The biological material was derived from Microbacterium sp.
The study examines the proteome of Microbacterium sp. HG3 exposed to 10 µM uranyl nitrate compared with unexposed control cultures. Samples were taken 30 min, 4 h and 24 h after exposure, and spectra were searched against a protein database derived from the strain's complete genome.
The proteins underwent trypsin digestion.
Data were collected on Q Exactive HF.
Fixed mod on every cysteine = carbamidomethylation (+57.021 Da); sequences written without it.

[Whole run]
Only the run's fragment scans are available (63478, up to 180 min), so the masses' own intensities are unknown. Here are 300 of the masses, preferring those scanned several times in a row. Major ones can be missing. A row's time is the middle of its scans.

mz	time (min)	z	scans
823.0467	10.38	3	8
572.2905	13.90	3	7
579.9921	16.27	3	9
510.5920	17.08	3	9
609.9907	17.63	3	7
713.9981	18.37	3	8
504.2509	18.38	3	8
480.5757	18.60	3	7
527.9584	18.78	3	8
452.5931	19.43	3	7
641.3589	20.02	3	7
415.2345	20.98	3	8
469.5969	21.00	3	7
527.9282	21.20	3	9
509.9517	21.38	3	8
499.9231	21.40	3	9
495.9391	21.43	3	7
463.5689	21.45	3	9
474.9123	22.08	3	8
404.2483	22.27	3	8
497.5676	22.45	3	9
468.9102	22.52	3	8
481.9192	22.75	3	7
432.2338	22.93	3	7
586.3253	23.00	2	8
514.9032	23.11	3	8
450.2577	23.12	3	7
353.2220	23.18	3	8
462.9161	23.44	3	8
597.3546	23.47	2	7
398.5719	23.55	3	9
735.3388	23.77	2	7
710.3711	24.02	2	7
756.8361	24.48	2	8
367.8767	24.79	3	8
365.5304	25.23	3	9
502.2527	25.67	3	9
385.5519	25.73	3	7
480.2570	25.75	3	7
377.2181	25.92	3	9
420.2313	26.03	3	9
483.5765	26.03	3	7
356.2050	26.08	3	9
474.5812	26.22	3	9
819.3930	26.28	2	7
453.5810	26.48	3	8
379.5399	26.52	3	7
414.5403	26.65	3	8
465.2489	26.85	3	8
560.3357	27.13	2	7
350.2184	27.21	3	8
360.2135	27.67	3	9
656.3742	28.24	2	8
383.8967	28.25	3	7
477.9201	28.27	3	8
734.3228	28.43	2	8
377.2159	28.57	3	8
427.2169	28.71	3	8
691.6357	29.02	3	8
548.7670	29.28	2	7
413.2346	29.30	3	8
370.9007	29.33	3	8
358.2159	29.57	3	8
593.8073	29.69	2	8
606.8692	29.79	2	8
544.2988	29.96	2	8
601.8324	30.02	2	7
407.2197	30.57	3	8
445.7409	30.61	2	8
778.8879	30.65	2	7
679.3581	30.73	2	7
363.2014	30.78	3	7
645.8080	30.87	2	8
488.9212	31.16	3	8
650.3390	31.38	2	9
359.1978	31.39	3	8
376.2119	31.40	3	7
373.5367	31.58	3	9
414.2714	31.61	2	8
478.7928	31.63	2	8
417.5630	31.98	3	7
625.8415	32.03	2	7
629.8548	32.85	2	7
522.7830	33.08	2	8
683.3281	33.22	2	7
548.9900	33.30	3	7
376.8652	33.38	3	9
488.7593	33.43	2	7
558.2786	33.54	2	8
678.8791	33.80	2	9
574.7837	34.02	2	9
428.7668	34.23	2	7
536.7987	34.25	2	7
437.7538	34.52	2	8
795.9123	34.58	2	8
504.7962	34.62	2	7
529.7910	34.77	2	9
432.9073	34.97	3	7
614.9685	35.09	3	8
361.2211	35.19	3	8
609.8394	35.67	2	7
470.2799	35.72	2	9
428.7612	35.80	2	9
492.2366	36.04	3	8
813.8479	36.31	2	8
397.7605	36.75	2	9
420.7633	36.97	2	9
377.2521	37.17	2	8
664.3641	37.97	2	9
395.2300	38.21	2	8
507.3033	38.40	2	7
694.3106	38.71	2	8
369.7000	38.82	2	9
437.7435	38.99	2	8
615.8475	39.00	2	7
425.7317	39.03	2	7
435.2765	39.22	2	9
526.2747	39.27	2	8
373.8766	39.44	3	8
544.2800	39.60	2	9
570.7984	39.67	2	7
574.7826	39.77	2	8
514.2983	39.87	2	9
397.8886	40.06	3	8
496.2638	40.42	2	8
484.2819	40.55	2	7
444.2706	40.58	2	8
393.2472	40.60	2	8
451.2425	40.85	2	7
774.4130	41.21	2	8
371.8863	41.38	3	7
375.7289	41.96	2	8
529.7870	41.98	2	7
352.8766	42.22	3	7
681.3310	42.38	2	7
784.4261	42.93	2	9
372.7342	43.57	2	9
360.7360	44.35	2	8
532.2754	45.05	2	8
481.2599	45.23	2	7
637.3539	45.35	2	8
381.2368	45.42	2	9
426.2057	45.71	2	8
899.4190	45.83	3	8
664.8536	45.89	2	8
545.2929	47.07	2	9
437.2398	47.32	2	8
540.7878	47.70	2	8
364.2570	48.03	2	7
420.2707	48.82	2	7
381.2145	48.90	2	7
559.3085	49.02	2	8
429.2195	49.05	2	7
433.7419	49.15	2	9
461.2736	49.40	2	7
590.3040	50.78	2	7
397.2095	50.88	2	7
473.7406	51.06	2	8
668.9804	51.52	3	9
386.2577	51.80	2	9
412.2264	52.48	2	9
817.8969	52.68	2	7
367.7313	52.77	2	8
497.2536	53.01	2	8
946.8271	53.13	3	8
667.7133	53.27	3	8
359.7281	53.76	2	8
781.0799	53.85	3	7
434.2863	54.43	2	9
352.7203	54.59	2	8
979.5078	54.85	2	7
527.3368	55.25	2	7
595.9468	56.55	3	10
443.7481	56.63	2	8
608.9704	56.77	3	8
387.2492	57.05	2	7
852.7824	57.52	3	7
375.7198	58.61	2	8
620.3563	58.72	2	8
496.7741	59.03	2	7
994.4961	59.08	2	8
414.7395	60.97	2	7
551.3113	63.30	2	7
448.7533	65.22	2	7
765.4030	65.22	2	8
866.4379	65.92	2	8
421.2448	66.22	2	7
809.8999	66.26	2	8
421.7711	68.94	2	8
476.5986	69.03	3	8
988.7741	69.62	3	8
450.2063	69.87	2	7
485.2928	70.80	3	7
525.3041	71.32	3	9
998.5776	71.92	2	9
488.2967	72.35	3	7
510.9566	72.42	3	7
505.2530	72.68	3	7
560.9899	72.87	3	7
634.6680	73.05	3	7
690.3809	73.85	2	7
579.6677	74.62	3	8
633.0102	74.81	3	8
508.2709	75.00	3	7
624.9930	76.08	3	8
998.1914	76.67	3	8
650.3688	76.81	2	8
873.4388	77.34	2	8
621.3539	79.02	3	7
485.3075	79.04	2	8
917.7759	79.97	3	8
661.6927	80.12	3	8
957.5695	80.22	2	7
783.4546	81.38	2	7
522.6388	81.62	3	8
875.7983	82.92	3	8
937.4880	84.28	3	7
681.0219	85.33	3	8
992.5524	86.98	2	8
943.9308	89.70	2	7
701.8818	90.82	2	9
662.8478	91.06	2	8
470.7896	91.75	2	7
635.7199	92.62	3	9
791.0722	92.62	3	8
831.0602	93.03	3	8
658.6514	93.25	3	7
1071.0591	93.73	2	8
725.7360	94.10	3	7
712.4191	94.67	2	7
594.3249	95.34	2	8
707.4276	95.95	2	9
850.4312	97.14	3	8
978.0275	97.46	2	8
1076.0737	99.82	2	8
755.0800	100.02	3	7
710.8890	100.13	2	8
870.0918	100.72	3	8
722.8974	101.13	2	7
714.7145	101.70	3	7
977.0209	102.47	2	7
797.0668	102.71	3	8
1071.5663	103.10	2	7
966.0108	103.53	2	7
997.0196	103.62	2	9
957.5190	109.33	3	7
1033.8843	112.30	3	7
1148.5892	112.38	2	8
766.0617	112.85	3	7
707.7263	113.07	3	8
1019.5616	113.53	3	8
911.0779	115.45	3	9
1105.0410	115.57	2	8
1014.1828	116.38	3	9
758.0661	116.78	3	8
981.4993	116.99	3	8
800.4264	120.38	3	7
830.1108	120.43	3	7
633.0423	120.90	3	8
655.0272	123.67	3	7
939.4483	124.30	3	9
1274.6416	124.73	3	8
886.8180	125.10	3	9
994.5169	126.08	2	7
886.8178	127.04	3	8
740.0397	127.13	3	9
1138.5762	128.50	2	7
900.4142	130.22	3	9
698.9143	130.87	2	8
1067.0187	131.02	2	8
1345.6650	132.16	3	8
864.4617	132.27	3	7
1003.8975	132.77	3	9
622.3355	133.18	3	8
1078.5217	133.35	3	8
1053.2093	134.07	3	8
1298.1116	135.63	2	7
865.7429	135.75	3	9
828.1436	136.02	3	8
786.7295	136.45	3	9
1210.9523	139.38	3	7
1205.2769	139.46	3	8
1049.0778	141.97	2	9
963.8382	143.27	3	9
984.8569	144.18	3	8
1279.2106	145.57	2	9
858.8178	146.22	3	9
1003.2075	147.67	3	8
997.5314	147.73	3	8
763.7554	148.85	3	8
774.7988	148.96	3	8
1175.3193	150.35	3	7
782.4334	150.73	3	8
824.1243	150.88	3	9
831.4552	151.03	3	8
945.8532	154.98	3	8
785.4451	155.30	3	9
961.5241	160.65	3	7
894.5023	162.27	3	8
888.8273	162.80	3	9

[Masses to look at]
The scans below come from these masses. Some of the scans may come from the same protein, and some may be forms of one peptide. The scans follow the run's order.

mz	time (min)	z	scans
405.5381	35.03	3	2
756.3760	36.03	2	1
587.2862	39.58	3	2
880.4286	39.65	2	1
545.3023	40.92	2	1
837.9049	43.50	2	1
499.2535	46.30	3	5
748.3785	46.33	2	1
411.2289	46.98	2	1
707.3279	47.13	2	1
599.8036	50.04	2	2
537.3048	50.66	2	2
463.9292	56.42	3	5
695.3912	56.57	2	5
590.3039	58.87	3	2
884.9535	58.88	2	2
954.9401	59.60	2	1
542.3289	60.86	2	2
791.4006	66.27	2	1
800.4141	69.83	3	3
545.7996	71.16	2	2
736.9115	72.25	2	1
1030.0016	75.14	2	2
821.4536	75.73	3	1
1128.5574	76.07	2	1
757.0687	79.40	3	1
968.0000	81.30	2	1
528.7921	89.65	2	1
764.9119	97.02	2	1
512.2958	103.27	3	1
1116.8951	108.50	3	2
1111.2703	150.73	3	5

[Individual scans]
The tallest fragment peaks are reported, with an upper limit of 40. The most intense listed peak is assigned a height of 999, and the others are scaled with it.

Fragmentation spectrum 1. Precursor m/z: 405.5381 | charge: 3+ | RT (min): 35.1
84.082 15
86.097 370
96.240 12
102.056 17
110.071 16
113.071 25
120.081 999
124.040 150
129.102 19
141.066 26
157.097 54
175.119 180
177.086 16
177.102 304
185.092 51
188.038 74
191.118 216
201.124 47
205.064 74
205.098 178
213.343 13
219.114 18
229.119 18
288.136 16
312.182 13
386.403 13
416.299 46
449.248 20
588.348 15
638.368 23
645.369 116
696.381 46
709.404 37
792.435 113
Ions assigned: {"175.12": "y1+ +R", "416.30": "y3+ +KL", "588.35": "y5+ +GD", "645.37": "y6+ +G", "792.44": "y7+ +F", "219.11": "b2+ +AF", "191.12": "a2+", "177.10": "int(FG-CO)", "205.06": "int(GM[Oxidation])", "205.10": "int(FG)", "84.08": "imm. K-NH3", "86.10": "imm. L/I", "120.08": "imm. F"}
Candidate peptides:
#1 AFGM[Oxidation]FGGDKLR [0.99]

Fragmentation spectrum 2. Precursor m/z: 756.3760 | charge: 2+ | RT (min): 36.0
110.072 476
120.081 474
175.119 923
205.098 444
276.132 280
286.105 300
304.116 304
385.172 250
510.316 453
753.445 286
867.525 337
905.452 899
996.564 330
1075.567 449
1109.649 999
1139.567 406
Ions assigned: {"175.12": "y1+ +R", "1139.57": "y11+", "205.10": "b2+ +FG", "276.13": "b3+ +A", "905.45": "b10+", "1075.57": "b12+ +LG", "110.07": "imm. H", "120.08": "imm. F"}
Candidate peptides:
#1 FGAPPHGGIALGM[Oxidation]DR [0.90]

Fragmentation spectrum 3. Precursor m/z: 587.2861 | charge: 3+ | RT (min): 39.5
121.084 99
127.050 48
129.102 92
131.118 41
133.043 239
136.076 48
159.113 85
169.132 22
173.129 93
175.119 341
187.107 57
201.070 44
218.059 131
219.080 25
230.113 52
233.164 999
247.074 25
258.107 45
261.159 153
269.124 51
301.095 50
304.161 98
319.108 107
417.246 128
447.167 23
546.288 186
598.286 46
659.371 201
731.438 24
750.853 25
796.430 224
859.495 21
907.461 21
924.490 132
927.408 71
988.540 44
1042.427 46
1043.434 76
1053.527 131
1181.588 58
Ions assigned: {"175.12": "y1+ +R", "304.16": "y2+ +E", "417.25": "y3+ +L", "546.29": "y4+ +E", "659.37": "y5+ +L", "796.43": "y6+ +H", "924.49": "y7+ +Q", "1053.53": "y8+ +E", "1181.59": "y9+ +Q", "261.16": "b2+ +FI", "907.46": "y7-NH3+", "233.16": "a2+", "218.06": "int(CG)", "230.11": "int(TQ)", "258.11": "int(QE)", "301.10": "int(CGT-H2O)", "319.11": "int(CGT)", "447.17": "int(CGTQ)", "133.04": "imm. C(cam)"}
Candidate peptides:
#1 FICGTQEQHLELER [0.99]

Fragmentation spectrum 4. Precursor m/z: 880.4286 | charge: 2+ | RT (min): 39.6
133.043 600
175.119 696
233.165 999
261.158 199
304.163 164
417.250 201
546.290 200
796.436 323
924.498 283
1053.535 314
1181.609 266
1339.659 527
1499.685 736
Same neutral mass as scan 3, in a different charge state and at about the same time. Shared peaks include that scan's y1+, y2+, y3+, y4+, y6+, y7+, y8+ and y9+.
Ions assigned: {"175.12": "y1+ +R", "304.16": "y2+ +E", "417.25": "y3+ +L", "546.29": "y4+ +E", "796.44": "y6+ +HL", "924.50": "y7+ +Q", "1053.54": "y8+ +E", "1181.61": "y9+ +Q", "1339.66": "y11+ +GT", "1499.69": "y12+ +C", "261.16": "b2+ +FI", "233.17": "a2+", "133.04": "imm. C(cam)"}
Candidate peptides:
#1 FICGTQEQHLELER [0.99]

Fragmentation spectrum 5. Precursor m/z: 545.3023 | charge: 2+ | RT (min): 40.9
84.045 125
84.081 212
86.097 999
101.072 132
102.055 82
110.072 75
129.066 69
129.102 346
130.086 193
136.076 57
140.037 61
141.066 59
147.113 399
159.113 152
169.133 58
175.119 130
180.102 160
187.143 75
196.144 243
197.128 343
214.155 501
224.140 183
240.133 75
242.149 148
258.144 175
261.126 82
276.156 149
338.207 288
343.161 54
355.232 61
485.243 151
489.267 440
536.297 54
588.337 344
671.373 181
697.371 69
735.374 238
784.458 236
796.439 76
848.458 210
Ions assigned: {"147.11": "y1+ +K", "276.16": "y2+ +E", "489.27": "y5+ +GGV", "588.34": "y6+ +V", "735.37": "y7+ +M[Oxidation]", "848.46": "y8+ +L", "242.15": "b2+ +QL", "355.23": "b3+ +L", "129.10": "y1-H2O+", "130.09": "y1-NH3+", "258.14": "y2-H2O+", "671.37": "y7-CH4SO+", "784.46": "y8-CH4SO+", "224.14": "b2-H2O+", "338.21": "b3-NH3+", "485.24": "b4-NH3+", "697.37": "b7-H2O+", "796.44": "b8-H2O+", "101.07": "a1+", "214.16": "a2+", "536.30": "p-H2O++", "261.13": "int(LM[Oxidation])", "343.16": "int(GGVE)", "84.05": "imm. E-H2O", "84.08": "imm. K-NH3", "86.10": "imm. L/I", "102.06": "imm. E"}
Candidate peptides:
#1 QLLM[Oxidation]VGGVEK [0.99]

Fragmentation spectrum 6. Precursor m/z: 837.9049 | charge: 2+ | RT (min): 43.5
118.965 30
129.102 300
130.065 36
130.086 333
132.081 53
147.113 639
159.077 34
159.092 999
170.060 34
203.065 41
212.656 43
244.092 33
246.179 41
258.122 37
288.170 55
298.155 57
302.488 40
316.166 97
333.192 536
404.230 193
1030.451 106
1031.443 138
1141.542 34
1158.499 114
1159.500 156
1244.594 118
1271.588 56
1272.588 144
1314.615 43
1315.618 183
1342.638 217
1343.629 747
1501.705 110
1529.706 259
Ions assigned: {"147.11": "y1+ +K", "333.19": "y2+ +W", "404.23": "y3+ +A", "203.07": "b2+ +SD", "1030.45": "b9+", "1158.50": "b10+ +Q", "1271.59": "b11+ +L", "1342.64": "b12+ +A", "129.10": "y1-H2O+", "130.09": "y1-NH3+", "316.17": "y2-NH3+", "244.09": "int(EN)", "258.12": "int(AW)", "159.09": "imm. W", "1159.50": "b10+ M+1"}
Candidate peptides:
#1 SDENLAREDQLAWK [0.90]

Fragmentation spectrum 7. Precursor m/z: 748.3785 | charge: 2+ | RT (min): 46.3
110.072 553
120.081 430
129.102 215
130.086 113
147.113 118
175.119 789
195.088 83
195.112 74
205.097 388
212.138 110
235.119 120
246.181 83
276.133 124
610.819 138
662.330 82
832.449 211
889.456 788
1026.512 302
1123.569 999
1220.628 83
Against scan 2, this peptide measures about 15.99 Da lighter. Shared peaks include scan 2's b2+, b3+ and y1+. Moved by the same mass: scan 2's y11+ to 1123.57.
Ions assigned: {"175.12": "y1+ +R", "662.33": "y6+", "832.45": "y8+ +GI", "889.46": "y9+ +G", "1026.51": "y10+ +H", "1123.57": "y11+ +P", "1220.63": "y12+ +P", "610.82": "y12++", "205.10": "b2+ +FG", "276.13": "b3+ +A", "195.09": "int(HG)", "195.11": "int(PP)", "235.12": "int(PH)", "110.07": "imm. H", "120.08": "imm. F"}
Candidate peptides:
#1 FGAPPHGGIALGMDR [0.99]

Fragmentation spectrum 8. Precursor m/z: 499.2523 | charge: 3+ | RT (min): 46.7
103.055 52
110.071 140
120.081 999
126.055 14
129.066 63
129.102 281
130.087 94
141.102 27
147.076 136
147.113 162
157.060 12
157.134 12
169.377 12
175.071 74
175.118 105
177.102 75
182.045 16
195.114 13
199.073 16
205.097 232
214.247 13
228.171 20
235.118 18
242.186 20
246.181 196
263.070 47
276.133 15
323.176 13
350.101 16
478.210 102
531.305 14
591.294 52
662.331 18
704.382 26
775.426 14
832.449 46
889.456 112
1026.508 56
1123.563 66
Same neutral mass as scan 7, at another charge and at about the same time. Recurring here: that scan's b2+, b3+, y1+, y6+, y8+, y9+, y10+ and y11+.
Ions assigned: {"175.12": "y1+ +R", "478.21": "y4+ +GMD", "591.29": "y5+ +L", "662.33": "y6+ +A", "775.43": "y7+ +I", "832.45": "y8+ +G", "889.46": "y9+ +G", "1026.51": "y10+ +H", "1123.56": "y11+ +P", "205.10": "b2+ +FG", "276.13": "b3+ +A", "177.10": "a2+", "129.07": "int(GA)", "195.11": "int(PP)", "235.12": "int(PH)", "110.07": "imm. H", "120.08": "imm. F"}
Candidate peptides:
#1 FGAPPHGGIALGMDR [0.99]

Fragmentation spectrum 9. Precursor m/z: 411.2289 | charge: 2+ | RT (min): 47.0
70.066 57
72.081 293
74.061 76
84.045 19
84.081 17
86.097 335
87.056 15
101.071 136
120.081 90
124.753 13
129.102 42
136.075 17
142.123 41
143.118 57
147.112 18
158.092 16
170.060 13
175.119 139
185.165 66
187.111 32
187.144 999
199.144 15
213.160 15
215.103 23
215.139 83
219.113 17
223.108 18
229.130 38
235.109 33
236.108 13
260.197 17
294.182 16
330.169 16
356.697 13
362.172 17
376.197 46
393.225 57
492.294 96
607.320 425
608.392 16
Ions assigned: {"175.12": "y1+ +R", "393.23": "y3+ +FA", "492.29": "y4+ +V", "607.32": "y5+ +D", "215.14": "b2+ +TI", "330.17": "b3+ +D", "158.09": "y1-NH3+", "229.13": "y2-NH3+", "376.20": "y3-NH3+", "74.06": "a1+", "187.14": "a2+", "215.10": "int(DV)", "219.11": "int(FA)", "362.17": "int(DVF)", "72.08": "imm. V", "86.10": "imm. L/I", "120.08": "imm. F"}
Candidate peptides:
#1 TIDVFAR [0.95]

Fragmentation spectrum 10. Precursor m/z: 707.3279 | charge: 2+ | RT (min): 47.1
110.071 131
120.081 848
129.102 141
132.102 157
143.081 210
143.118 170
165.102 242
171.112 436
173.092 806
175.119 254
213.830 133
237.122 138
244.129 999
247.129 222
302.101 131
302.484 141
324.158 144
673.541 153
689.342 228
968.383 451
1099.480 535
Ions assigned: {"132.10": "y1+ +L", "247.13": "y2+ +D", "1099.48": "y12+", "173.09": "b2+ +TA", "244.13": "b3+ +A", "143.08": "int(AA)"}
Candidate peptides:
#1 TAAAPPEAGGSAADDL [0.90]

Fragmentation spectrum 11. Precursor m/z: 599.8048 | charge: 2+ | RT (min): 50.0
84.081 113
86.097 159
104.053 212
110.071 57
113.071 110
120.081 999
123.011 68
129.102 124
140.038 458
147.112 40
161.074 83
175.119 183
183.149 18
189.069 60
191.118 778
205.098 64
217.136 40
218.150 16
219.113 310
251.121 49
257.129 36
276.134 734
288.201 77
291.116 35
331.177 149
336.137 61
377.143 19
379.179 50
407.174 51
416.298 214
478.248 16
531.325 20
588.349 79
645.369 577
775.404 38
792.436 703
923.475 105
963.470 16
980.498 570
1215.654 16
Against scan 1, this peptide measures about 16.00 Da lighter. Recurring here: that scan's b2+, y1+, y3+, y5+, y6+ and y7+.
Ions assigned: {"175.12": "y1+ +R", "288.20": "y2+ +L", "416.30": "y3+ +K", "531.33": "y4+ +D", "588.35": "y5+ +G", "645.37": "y6+ +G", "792.44": "y7+ +F", "923.48": "y8+ +M", "980.50": "y9+ +G", "219.11": "b2+ +AF", "276.13": "b3+ +G", "407.17": "b4+ +M", "775.40": "y7-NH3+", "963.47": "y9-NH3+", "191.12": "a2+", "379.18": "a4+", "161.07": "int(GM-CO)", "189.07": "int(GM)", "205.10": "int(FG)", "336.14": "int(FGM)", "377.14": "int(FGGD)", "84.08": "imm. K-NH3", "86.10": "imm. L/I", "104.05": "imm. M", "120.08": "imm. F"}
Candidate peptides:
#1 AFGMFGGDKLR [0.99]

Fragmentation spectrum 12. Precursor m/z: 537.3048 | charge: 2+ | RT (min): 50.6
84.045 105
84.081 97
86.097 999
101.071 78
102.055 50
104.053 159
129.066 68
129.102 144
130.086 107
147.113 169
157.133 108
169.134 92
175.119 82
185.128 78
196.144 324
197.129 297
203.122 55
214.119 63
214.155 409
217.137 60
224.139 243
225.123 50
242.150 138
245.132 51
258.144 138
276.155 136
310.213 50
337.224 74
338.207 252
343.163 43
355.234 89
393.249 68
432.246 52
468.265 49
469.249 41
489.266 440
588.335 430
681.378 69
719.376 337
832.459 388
Relative to scan 5, this peptide measures about 15.99 Da lighter. Recurring here: scan 5's b2+, b3+, y1+, y2+, y5+ and y6+. Shifted by that mass: that scan's y7+ to 719.38, y8+ to 832.46.
Ions assigned: {"147.11": "y1+ +K", "276.16": "y2+ +E", "432.25": "y4+ +GV", "489.27": "y5+ +G", "588.34": "y6+ +V", "719.38": "y7+ +M", "832.46": "y8+ +L", "242.15": "b2+ +QL", "355.23": "b3+ +L", "129.10": "y1-H2O+", "130.09": "y1-NH3+", "258.14": "y2-H2O+", "224.14": "b2-H2O+", "225.12": "b2-NH3+", "337.22": "b3-H2O+", "338.21": "b3-NH3+", "468.27": "b4-H2O+", "469.25": "b4-NH3+", "681.38": "b7-H2O+", "101.07": "a1+", "214.16": "a2+", "214.12": "int(VGG)", "217.14": "int(LM-CO)", "245.13": "int(LM)", "343.16": "int(GGVE)", "84.05": "imm. E-H2O", "84.08": "imm. K-NH3", "86.10": "imm. L/I", "102.06": "imm. E", "104.05": "imm. M"}
Candidate peptides:
#1 QLLMVGGVEK [0.99]

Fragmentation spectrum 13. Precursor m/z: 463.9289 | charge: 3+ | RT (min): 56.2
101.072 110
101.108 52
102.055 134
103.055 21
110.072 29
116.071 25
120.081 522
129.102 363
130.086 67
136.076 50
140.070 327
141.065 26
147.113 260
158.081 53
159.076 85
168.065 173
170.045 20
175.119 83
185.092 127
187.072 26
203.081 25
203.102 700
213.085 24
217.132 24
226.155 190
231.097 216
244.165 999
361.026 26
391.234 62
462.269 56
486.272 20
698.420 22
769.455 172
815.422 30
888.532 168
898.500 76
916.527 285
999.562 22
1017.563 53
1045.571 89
Ions assigned: {"147.11": "y1+ +K", "244.17": "y2+ +P", "391.23": "y3+ +F", "462.27": "y4+ +A", "231.10": "b2+ +TE", "815.42": "b7+", "129.10": "y1-H2O+", "130.09": "y1-NH3+", "226.16": "y2-H2O+", "213.09": "b2-H2O+", "203.10": "a2+", "101.11": "imm. K", "102.06": "imm. E", "120.08": "imm. F"}
Candidate peptides:
#1 TESIREVIAFPK [0.99]

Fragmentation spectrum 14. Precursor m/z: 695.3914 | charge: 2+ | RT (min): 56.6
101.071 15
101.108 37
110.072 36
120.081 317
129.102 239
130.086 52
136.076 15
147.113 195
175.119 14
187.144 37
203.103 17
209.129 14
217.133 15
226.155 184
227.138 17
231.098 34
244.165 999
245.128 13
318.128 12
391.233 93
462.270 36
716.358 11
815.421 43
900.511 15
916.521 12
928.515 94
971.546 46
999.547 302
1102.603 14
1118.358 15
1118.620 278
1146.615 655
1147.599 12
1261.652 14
The same neutral mass as scan 13, at another charge and at about the same time. Shared peaks include scan 13's b2+, b7+, y1+, y2+, y3+ and y4+.
Ions assigned: {"147.11": "y1+ +K", "244.17": "y2+ +P", "391.23": "y3+ +F", "462.27": "y4+ +A", "231.10": "b2+ +TE", "318.13": "b3+ +S", "716.36": "b6+ +IRE", "815.42": "b7+ +V", "928.52": "b8+ +I", "999.55": "b9+ +A", "1146.62": "b10+ +F", "129.10": "y1-H2O+", "130.09": "y1-NH3+", "226.16": "y2-H2O+", "227.14": "y2-NH3+", "203.10": "a2+", "900.51": "a8+", "971.55": "a9+", "1118.62": "a10+", "217.13": "int(FP-CO)", "245.13": "int(FP)", "101.11": "imm. K", "120.08": "imm. F"}
Candidate peptides:
#1 TESIREVIAFPK [0.99]

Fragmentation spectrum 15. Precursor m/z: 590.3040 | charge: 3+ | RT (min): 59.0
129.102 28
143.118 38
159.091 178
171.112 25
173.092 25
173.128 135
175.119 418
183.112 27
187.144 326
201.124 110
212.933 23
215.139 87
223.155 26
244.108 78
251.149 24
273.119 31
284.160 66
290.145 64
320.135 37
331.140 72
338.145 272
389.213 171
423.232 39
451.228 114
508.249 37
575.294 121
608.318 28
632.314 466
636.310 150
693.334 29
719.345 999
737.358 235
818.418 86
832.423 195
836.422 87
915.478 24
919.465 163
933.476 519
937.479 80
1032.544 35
Ions assigned: {"175.12": "y1+ +R", "290.15": "y2+ +D", "389.21": "y3+ +V", "575.29": "y4+ +W", "632.31": "y5+ +G", "719.35": "y6+ +S", "832.42": "y7+ +L", "933.48": "y8+ +T", "1032.54": "y9+ +V", "338.15": "b3+ +AEH", "451.23": "b4+ +I", "508.25": "b5+ +G", "636.31": "b6+ +Q", "737.36": "b7+ +T", "836.42": "b8+ +V", "937.48": "b9+ +T", "273.12": "y2-NH3+", "320.14": "b3-H2O+", "818.42": "b8-H2O+", "919.47": "b9-H2O+", "173.09": "a2+", "423.23": "a4+", "608.32": "a6+", "143.12": "int(IG-CO)", "171.11": "int(IG)", "173.13": "int(TV-CO)", "183.11": "int(TV-H2O)", "187.14": "int(TL-CO)", "201.12": "int(TV)", "215.14": "int(TL)", "223.16": "int(HI-CO)", "244.11": "int(GW)", "251.15": "int(HI)", "331.14": "int(SGW)", "159.09": "imm. W"}
Candidate peptides:
#1 AEHIGQTVTLSGWVDR [0.99]

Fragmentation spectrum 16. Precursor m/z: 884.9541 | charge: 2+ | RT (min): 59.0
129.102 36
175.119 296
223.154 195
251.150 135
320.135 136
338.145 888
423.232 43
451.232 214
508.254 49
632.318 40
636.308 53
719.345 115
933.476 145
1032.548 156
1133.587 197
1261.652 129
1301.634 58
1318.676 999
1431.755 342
Same neutral mass as scan 15, in a different charge state and at about the same time. Shared peaks include scan 15's b4+, b5+, b6+, y1+, y5+, y6+, y8+ and y9+.
Ions assigned: {"175.12": "y1+ +R", "632.32": "y5+", "719.35": "y6+ +S", "933.48": "y8+ +TL", "1032.55": "y9+ +V", "1133.59": "y10+ +T", "1261.65": "y11+ +Q", "1318.68": "y12+ +G", "1431.76": "y13+ +I", "338.15": "b3+ +AEH", "451.23": "b4+ +I", "508.25": "b5+ +G", "636.31": "b6+ +Q", "1301.63": "y12-NH3+", "320.14": "b3-H2O+", "423.23": "a4+", "223.15": "int(HI-CO)", "251.15": "int(HI)"}
Candidate peptides:
#1 AEHIGQTVTLSGWVDR [0.99]

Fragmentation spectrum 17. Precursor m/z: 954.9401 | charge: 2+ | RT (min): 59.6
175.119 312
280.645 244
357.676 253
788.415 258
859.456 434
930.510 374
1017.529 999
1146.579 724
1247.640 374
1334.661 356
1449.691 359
Ions assigned: {"175.12": "y1+ +R", "788.42": "y8+", "859.46": "y9+ +A", "930.51": "y10+ +A", "1017.53": "y11+ +S", "1146.58": "y12+ +E", "1247.64": "y13+ +T", "1334.66": "y14+ +S", "1449.69": "y15+ +D"}
Candidate peptides:
#1 GVDSTDSTESAAEAASALAR [0.90]

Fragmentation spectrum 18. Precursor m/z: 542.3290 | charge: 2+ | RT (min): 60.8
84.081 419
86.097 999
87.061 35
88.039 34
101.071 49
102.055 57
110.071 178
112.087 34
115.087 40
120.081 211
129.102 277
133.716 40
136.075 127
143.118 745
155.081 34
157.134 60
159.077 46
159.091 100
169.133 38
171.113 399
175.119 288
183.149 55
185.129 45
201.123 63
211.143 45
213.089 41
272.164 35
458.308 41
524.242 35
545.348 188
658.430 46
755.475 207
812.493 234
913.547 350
Ions assigned: {"175.12": "y1+ +R", "458.31": "y4+ +IVA", "545.35": "y5+ +S", "658.43": "y6+ +L", "755.48": "y7+ +P", "812.49": "y8+ +G", "913.55": "y9+ +T", "171.11": "b2+ +AV", "272.16": "b3+ +T", "143.12": "a2+", "155.08": "int(GP)", "159.08": "int(TG)", "183.15": "int(PL-CO)", "201.12": "int(VT)", "211.14": "int(PL)", "86.10": "imm. L/I", "112.09": "imm. R-NH3"}
Candidate peptides:
#1 AVTGPLSIVAR [0.99]

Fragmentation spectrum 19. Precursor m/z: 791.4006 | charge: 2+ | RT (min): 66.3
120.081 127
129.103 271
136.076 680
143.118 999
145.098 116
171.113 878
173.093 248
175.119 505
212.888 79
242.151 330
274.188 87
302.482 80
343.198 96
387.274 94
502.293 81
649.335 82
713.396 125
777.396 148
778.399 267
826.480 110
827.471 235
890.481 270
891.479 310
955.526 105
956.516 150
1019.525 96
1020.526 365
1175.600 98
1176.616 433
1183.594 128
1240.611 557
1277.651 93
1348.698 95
Ions assigned: {"175.12": "y1+ +R", "274.19": "y2+ +V", "387.27": "y3+ +L", "502.29": "y4+ +D", "649.34": "y5+ +M[Oxidation]", "777.40": "y6+ +Q", "890.48": "y7+ +I", "1019.53": "y8+ +E", "171.11": "b2+ +GI", "242.15": "b3+ +A", "343.20": "b4+ +T", "713.40": "y6-CH4SO+", "826.48": "y7-CH4SO+", "955.53": "y8-CH4SO+", "143.12": "a2+", "145.10": "int(AT-CO)", "173.09": "int(AT)", "136.08": "imm. Y"}
Candidate peptides:
#1 GIATGYEIQM[Oxidation]DLVR [0.99]

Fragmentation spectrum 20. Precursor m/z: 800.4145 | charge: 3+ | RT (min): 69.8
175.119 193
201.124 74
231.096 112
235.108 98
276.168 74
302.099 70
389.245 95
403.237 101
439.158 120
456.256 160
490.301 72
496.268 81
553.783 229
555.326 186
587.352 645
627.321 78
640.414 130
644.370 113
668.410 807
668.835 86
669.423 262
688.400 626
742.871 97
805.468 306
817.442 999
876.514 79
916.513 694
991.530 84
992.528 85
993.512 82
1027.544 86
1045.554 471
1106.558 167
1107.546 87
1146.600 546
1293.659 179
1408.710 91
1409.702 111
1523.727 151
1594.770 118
Ions assigned: {"175.12": "y1+ +R", "276.17": "y2+ +T", "389.25": "y3+ +L", "490.30": "y4+ +T", "587.35": "y5+ +P", "688.40": "y6+ +T", "817.44": "y7+ +E", "916.51": "y8+ +V", "1045.55": "y9+ +E", "1146.60": "y10+ +T", "1293.66": "y11+ +F", "1408.71": "y12+ +D", "1523.73": "y13+ +D", "1594.77": "y14+ +A", "456.26": "b4+", "555.33": "b5+ +V", "668.41": "b6+ +L", "805.47": "b7+ +H", "403.24": "b7++", "876.51": "b8+ +A", "991.53": "b9+ +D", "496.27": "b9++", "1106.56": "b10+ +D", "553.78": "b10++", "627.32": "b11++ +F", "1027.54": "y9-H2O+", "668.84": "b12-H2O++", "640.41": "a6+", "231.10": "int(TE)", "302.10": "int(ADD)", "439.16": "int(HADD)", "992.53": "b9+ M+1", "1409.70": "y12+ M+1"}
Candidate peptides:
#1 AIRDVLHADDFTEVETPTLTR [0.99]

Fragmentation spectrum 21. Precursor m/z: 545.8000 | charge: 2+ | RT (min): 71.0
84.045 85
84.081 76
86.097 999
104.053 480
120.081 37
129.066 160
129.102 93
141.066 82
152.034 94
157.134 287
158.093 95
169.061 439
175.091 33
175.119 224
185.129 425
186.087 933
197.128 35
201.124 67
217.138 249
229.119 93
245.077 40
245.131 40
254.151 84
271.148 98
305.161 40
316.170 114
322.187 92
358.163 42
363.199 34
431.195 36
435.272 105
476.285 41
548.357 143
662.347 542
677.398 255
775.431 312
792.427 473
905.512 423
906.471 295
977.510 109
Ions assigned: {"175.12": "y1+ +R", "363.20": "y3+ +TS", "476.29": "y4+ +L", "662.35": "y6+ +DA", "775.43": "y7+ +I", "906.47": "y8+ +M", "977.51": "y9+ +A", "185.13": "b2+ +LA", "316.17": "b3+ +M", "158.09": "y1-NH3+", "157.13": "a2+", "201.12": "int(ID-CO)", "217.14": "int(MI-CO)", "229.12": "int(ID)", "245.13": "int(MI)", "431.20": "int(AMID)", "86.10": "imm. L/I", "104.05": "imm. M"}
Candidate peptides:
#1 LAMIDALTSR [0.98]
Likely also present: GQIDEIIFR (2+, m/z 545.80): b2+ 186.09, y2+ 322.19, y3+ 435.27, y4+ 548.36, y5+ 677.40, y6+ 792.43, y7+ 905.51

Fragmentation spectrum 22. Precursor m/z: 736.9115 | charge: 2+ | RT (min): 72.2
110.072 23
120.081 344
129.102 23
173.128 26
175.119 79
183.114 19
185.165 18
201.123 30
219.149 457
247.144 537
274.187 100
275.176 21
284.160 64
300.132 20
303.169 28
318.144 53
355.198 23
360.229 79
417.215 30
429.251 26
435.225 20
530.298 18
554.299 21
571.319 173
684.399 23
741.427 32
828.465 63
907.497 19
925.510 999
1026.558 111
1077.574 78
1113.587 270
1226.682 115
Ions assigned: {"175.12": "y1+ +R", "274.19": "y2+ +V", "571.32": "y5+ +PAE", "684.40": "y6+ +L", "741.43": "y7+ +G", "828.47": "y8+ +S", "925.51": "y9+ +P", "1026.56": "y10+ +T", "1113.59": "y11+ +S", "1226.68": "y12+ +I", "247.14": "b2+ +FV", "360.23": "b3+ +I", "554.30": "y5-NH3+", "907.50": "y9-H2O+", "429.25": "b4-H2O+", "530.30": "b5-H2O+", "219.15": "a2+", "173.13": "int(IS-CO)", "183.11": "int(IS-H2O)", "201.12": "int(IS)", "355.20": "int(PSGL)", "120.08": "imm. F"}
Candidate peptides:
#1 FVISTPSGLPAEVR [0.99]

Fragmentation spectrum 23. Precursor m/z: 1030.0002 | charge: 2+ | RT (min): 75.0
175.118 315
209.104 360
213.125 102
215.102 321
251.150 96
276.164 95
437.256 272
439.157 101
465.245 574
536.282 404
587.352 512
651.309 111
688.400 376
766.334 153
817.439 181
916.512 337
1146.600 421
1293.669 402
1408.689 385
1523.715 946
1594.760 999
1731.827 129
Relative to scan 20, this peptide measures about 340.24 Da lighter. Shared peaks include that scan's y6+, y7+, y8+, y10+, y11+, y12+, y13+ and y14+. Shifted by that mass: scan 20's b8+ to 536.28 (b5+ here), b9+ to 651.31 (b6+ here), b10+ to 766.33 (b7+ here).
Ions assigned: {"175.12": "y1+ +R", "276.16": "y2+ +T", "587.35": "y5+ +PTL", "688.40": "y6+ +T", "817.44": "y7+ +E", "916.51": "y8+ +V", "1146.60": "y10+ +TE", "1293.67": "y11+ +F", "1408.69": "y12+ +D", "1523.72": "y13+ +D", "1594.76": "y14+ +A", "1731.83": "y15+ +H", "215.10": "b2+ +DV", "465.25": "b4+ +LH", "536.28": "b5+ +A", "651.31": "b6+ +D", "766.33": "b7+ +D", "209.10": "int(HA)", "251.15": "int(LH)", "439.16": "int(HADD)"}
Candidate peptides:
#1 DVLHADDFTEVETPTLTR [0.99]

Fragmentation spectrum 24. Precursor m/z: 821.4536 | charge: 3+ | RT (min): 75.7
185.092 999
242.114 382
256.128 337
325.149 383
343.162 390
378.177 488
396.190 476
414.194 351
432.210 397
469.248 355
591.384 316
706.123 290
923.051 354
Ions assigned: {"469.25": "y4+", "923.05": "y16++", "432.21": "b5+", "242.11": "b3-H2O+", "343.16": "b4-H2O+", "414.19": "b5-H2O+"}
Candidate peptides:
#1 SATTAWLVEQVQRPTLVLAHNK [0.60]

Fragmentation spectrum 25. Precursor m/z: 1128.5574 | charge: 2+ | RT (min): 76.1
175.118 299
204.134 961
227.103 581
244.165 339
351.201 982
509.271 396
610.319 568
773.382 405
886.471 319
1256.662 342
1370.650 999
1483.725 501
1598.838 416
Ions assigned: {"204.13": "y2+ +GK", "351.20": "y3+ +F", "509.27": "y5+ +GT", "610.32": "y6+ +T", "773.38": "y7+ +Y", "886.47": "y8+ +I", "1256.66": "y11+ +RVD", "1598.84": "y15+", "1370.65": "b13+", "1483.73": "b14+ +I", "227.10": "int(PE)"}
Candidate peptides:
#1 GTPELCGVADRVDIYTGTFGK [0.90]

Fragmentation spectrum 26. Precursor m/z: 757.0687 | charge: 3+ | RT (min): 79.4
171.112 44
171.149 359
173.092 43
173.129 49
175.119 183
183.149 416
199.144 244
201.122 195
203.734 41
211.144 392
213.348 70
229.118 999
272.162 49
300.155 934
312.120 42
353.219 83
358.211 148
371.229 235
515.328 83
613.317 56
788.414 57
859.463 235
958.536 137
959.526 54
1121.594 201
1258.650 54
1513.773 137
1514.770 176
Ions assigned: {"175.12": "y1+ +R", "515.33": "y4+ +VIQ", "859.46": "y8+", "958.54": "y9+ +V", "1121.59": "y10+ +Y", "1258.65": "y11+ +H", "1513.77": "y14+ +PAS", "229.12": "b2+ +LD", "300.16": "b3+ +A", "201.12": "a2+", "272.16": "a3+", "171.11": "int(AV)", "183.15": "int(PI-CO)", "211.14": "int(PI)", "358.21": "int(PIF)", "1514.77": "y14+ M+1"}
Candidate peptides:
#1 LDAVPIFPASHYVAGTDVIQR [0.99]

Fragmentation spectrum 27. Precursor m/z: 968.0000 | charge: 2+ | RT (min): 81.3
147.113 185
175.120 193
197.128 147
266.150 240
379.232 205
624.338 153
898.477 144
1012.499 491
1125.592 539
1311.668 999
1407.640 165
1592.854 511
Ions assigned: {"175.12": "y1+ +R", "898.48": "y8+", "1012.50": "y9+ +N", "1125.59": "y10+ +I", "1311.67": "y11+ +W", "1592.85": "y14+ +PAL", "624.34": "b7+", "266.15": "int(APP)", "379.23": "int(PPAL)"}
Candidate peptides:
#1 SSAPPALWINSSTATIYR [0.90]

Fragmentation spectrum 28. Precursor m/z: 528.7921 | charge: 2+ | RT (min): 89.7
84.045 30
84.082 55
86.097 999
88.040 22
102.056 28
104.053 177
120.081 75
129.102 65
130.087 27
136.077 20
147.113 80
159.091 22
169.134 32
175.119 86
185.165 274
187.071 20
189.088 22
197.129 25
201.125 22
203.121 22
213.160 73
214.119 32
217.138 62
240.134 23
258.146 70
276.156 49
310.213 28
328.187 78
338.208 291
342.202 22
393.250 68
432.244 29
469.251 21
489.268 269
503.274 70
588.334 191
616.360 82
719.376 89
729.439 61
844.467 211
Relative to scan 12, this peptide measures about 17.03 Da lighter. The peaks in common include scan 12's y1+, y2+, y4+, y5+, y6+ and y7+. Shifted by that mass: that scan's b3+ to 338.21.
Ions assigned: {"147.11": "y1+ +K", "276.16": "y2+ +E", "432.24": "y4+ +GV", "489.27": "y5+ +G", "588.33": "y6+ +V", "719.38": "y7+ +M", "338.21": "b3+ +[Gln->pyro-Glu]-QLL", "469.25": "b4+ +M", "129.10": "y1-H2O+", "130.09": "y1-NH3+", "258.15": "y2-H2O+", "84.05": "a1+", "197.13": "a2+", "310.21": "a3+", "214.12": "int(VGG)", "84.08": "imm. K-NH3", "86.10": "imm. L/I", "102.06": "imm. E", "104.05": "imm. M"}
Candidate peptides:
#1 [Gln->pyro-Glu]-QLLMVGGVEK [0.99]
Likely also present: VIDLIAAWR (2+, m/z 528.81): y1+ 175.12, b2+ 213.16, b3+ 328.19, y4+ 503.27, y5+ 616.36, y6+ 729.44, y7+ 844.47

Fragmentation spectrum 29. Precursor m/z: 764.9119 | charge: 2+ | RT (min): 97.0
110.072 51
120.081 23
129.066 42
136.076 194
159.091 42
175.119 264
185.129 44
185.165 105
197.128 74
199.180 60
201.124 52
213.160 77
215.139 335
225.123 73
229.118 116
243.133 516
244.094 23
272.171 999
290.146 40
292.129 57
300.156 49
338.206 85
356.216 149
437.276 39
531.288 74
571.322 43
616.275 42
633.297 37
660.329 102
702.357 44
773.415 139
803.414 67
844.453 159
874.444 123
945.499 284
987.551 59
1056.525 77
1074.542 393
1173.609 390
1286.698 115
Ions assigned: {"175.12": "y1+ +R", "290.15": "y2+ +D", "531.29": "y4+ +QI", "660.33": "y5+ +E", "773.42": "y6+ +L", "844.45": "y7+ +A", "945.50": "y8+ +T", "1074.54": "y9+ +E", "1173.61": "y10+ +V", "1286.70": "y11+ +I", "243.13": "b2+ +EL", "356.22": "b3+ +I", "1056.53": "y9-H2O+", "225.12": "b2-H2O+", "338.21": "b3-H2O+", "437.28": "b4-H2O+", "215.14": "a2+", "185.13": "int(AL)", "185.17": "int(IV-CO)", "201.12": "int(VE-CO)", "213.16": "int(IV)", "229.12": "int(VE)"}
Candidate peptides:
#1 ELIVETALEQIDR [0.99]

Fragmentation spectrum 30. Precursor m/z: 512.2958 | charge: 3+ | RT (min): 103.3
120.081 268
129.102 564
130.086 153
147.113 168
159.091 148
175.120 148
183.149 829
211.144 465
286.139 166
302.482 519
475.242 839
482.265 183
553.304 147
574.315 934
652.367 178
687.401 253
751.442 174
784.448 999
Ions assigned: {"175.12": "y1+ +R", "475.24": "y4+ +GGW", "574.32": "y5+ +V", "687.40": "y6+ +L", "784.45": "y7+ +P", "482.27": "b5+", "553.30": "b6+ +A", "652.37": "b7+ +V", "751.44": "b8+ +V", "183.15": "int(PL-CO)", "211.14": "int(PL)", "159.09": "imm. W"}
Candidate peptides:
#1 LGPVDAVVPLVGGWR [0.95]

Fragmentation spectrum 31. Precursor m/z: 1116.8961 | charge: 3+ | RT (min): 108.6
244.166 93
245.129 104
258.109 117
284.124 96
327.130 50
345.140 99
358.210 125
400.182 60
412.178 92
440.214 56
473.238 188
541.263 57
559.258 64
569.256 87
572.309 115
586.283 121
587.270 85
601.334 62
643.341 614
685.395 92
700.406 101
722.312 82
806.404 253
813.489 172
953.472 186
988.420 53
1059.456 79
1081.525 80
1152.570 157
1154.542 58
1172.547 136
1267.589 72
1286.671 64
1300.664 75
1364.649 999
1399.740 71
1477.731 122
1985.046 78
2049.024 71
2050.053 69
Ions assigned: {"244.17": "y2+ +PK", "358.21": "y3+ +N", "643.34": "y6+ +PST", "806.40": "y7+ +Y", "953.47": "y8+ +F", "1081.53": "y9+ +Q", "1152.57": "y10+ +A", "1267.59": "y11+ +D", "1364.65": "y12+ +P", "1477.73": "y13+ +L", "2049.02": "y18+", "345.14": "b4+", "586.28": "b6+ +QL", "988.42": "b10+", "1059.46": "b11+ +A", "1172.55": "b12+ +L", "327.13": "b4-H2O+", "569.26": "b6-NH3+", "1154.54": "b12-H2O+", "245.13": "int(PF)", "258.11": "int(EQ)", "284.12": "int(PDA)", "400.18": "int(PSTN)", "473.24": "int(PFLD)", "572.31": "int(PFLDV)", "685.40": "int(PFLDVL)", "722.31": "int(PDAQFY)"}
Candidate peptides:
#1 SGAEQLSGEEALKPFLDVLPDAQFYPSTNPK [0.99]

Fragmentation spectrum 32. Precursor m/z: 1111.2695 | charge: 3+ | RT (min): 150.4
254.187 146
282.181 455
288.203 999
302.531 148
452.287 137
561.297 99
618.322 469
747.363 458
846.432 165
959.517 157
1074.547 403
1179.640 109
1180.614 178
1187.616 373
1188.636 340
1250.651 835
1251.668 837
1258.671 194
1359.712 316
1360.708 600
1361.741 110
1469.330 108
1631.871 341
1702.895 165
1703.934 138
Ions assigned: {"288.20": "y2+ +LR", "561.30": "y5+ +SAD", "618.32": "y6+ +G", "747.36": "y7+ +E", "846.43": "y8+ +V", "959.52": "y9+ +L", "1074.55": "y10+ +D", "1187.62": "y11+ +L", "1258.67": "y12+ +A", "1359.71": "y13+ +T", "1250.65": "b11+", "282.18": "int(LAP)", "452.29": "int(PAIVA)"}
Candidate peptides:
#1 SRPYLFSNTLAPAIVAGTLTALDLVEGSADLR [0.90]

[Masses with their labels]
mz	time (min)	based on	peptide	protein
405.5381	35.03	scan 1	AFGM[Oxidation]FGGDKLR	-
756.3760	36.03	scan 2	FGAPPHGGIALGM[Oxidation]DR	aspS
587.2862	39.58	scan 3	FICGTQEQHLELER	kbl
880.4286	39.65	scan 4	FICGTQEQHLELER	kbl
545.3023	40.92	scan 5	QLLM[Oxidation]VGGVEK	aspS
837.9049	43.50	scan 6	SDENLAREDQLAWK	2-methylcitrate dehydratase (A0AAJ5VAD7)
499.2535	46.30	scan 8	FGAPPHGGIALGMDR	aspS
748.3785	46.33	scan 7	FGAPPHGGIALGMDR	aspS
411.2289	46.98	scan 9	TIDVFAR	-
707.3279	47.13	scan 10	TAAAPPEAGGSAADDL	-
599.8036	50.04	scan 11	AFGMFGGDKLR	-
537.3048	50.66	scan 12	QLLMVGGVEK	aspS
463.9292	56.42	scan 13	TESIREVIAFPK	aspS
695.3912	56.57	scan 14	TESIREVIAFPK	aspS
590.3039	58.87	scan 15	AEHIGQTVTLSGWVDR	aspS
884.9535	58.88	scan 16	AEHIGQTVTLSGWVDR	aspS
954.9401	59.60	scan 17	GVDSTDSTESAAEAASALAR	-
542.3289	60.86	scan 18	AVTGPLSIVAR	-
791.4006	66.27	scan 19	GIATGYEIQM[Oxidation]DLVR	2-methylcitrate dehydratase (A0AAJ5VAD7)
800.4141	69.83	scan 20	AIRDVLHADDFTEVETPTLTR	aspS
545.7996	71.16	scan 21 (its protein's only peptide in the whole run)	LAMIDALTSR	HesA/MoeB/ThiF family protein (A0AAD3X0I7) (rests on one peptide)
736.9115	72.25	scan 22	FVISTPSGLPAEVR	-
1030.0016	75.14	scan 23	DVLHADDFTEVETPTLTR	aspS
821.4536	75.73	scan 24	SATTAWLVEQVQRPTLVLAHNK (uncertain)	uvrB, if the peptide is right
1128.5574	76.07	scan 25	GTPELCGVADRVDIYTGTFGK	kbl
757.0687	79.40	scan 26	LDAVPIFPASHYVAGTDVIQR	uvrB
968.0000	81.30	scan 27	SSAPPALWINSSTATIYR	-
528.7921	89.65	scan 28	[Gln->pyro-Glu]-QLLMVGGVEK	aspS
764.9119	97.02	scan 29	ELIVETALEQIDR	-
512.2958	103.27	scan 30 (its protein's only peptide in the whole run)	LGPVDAVVPLVGGWR	SDR family oxidoreductase (A0AAD3X320) (rests on one peptide)
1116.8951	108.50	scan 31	SGAEQLSGEEALKPFLDVLPDAQFYPSTNPK	-
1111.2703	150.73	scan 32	SRPYLFSNTLAPAIVAGTLTALDLVEGSADLR	kbl

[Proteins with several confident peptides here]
- Scans 2, 5, 7, 8, 12, 13, 14, 15, 16, 20, 23 and 28: 6 peptides of Aspartate--tRNA ligase (aspS, A0ACD4B8C9, Microbacterium maritypicum). These scans cover residues 12-27, 149-169, 201-210, 526-540 and 548-559 of its 593 residues.
- Scans 3, 4, 25 and 32: 3 peptides of 2-amino-3-ketobutyrate coenzyme A ligase (kbl, A0AAD3X5W5, Microbacterium maritypicum). These scans cover residues 80-93, 221-241 and 265-296 of its 392 residues.
- Scans 6 and 19: 2 peptides of 2-methylcitrate dehydratase (PWF71_15145, A0AAJ5VAD7, Microbacterium maritypicum). These scans cover residues 12-25 and 148-161 of its 508 residues.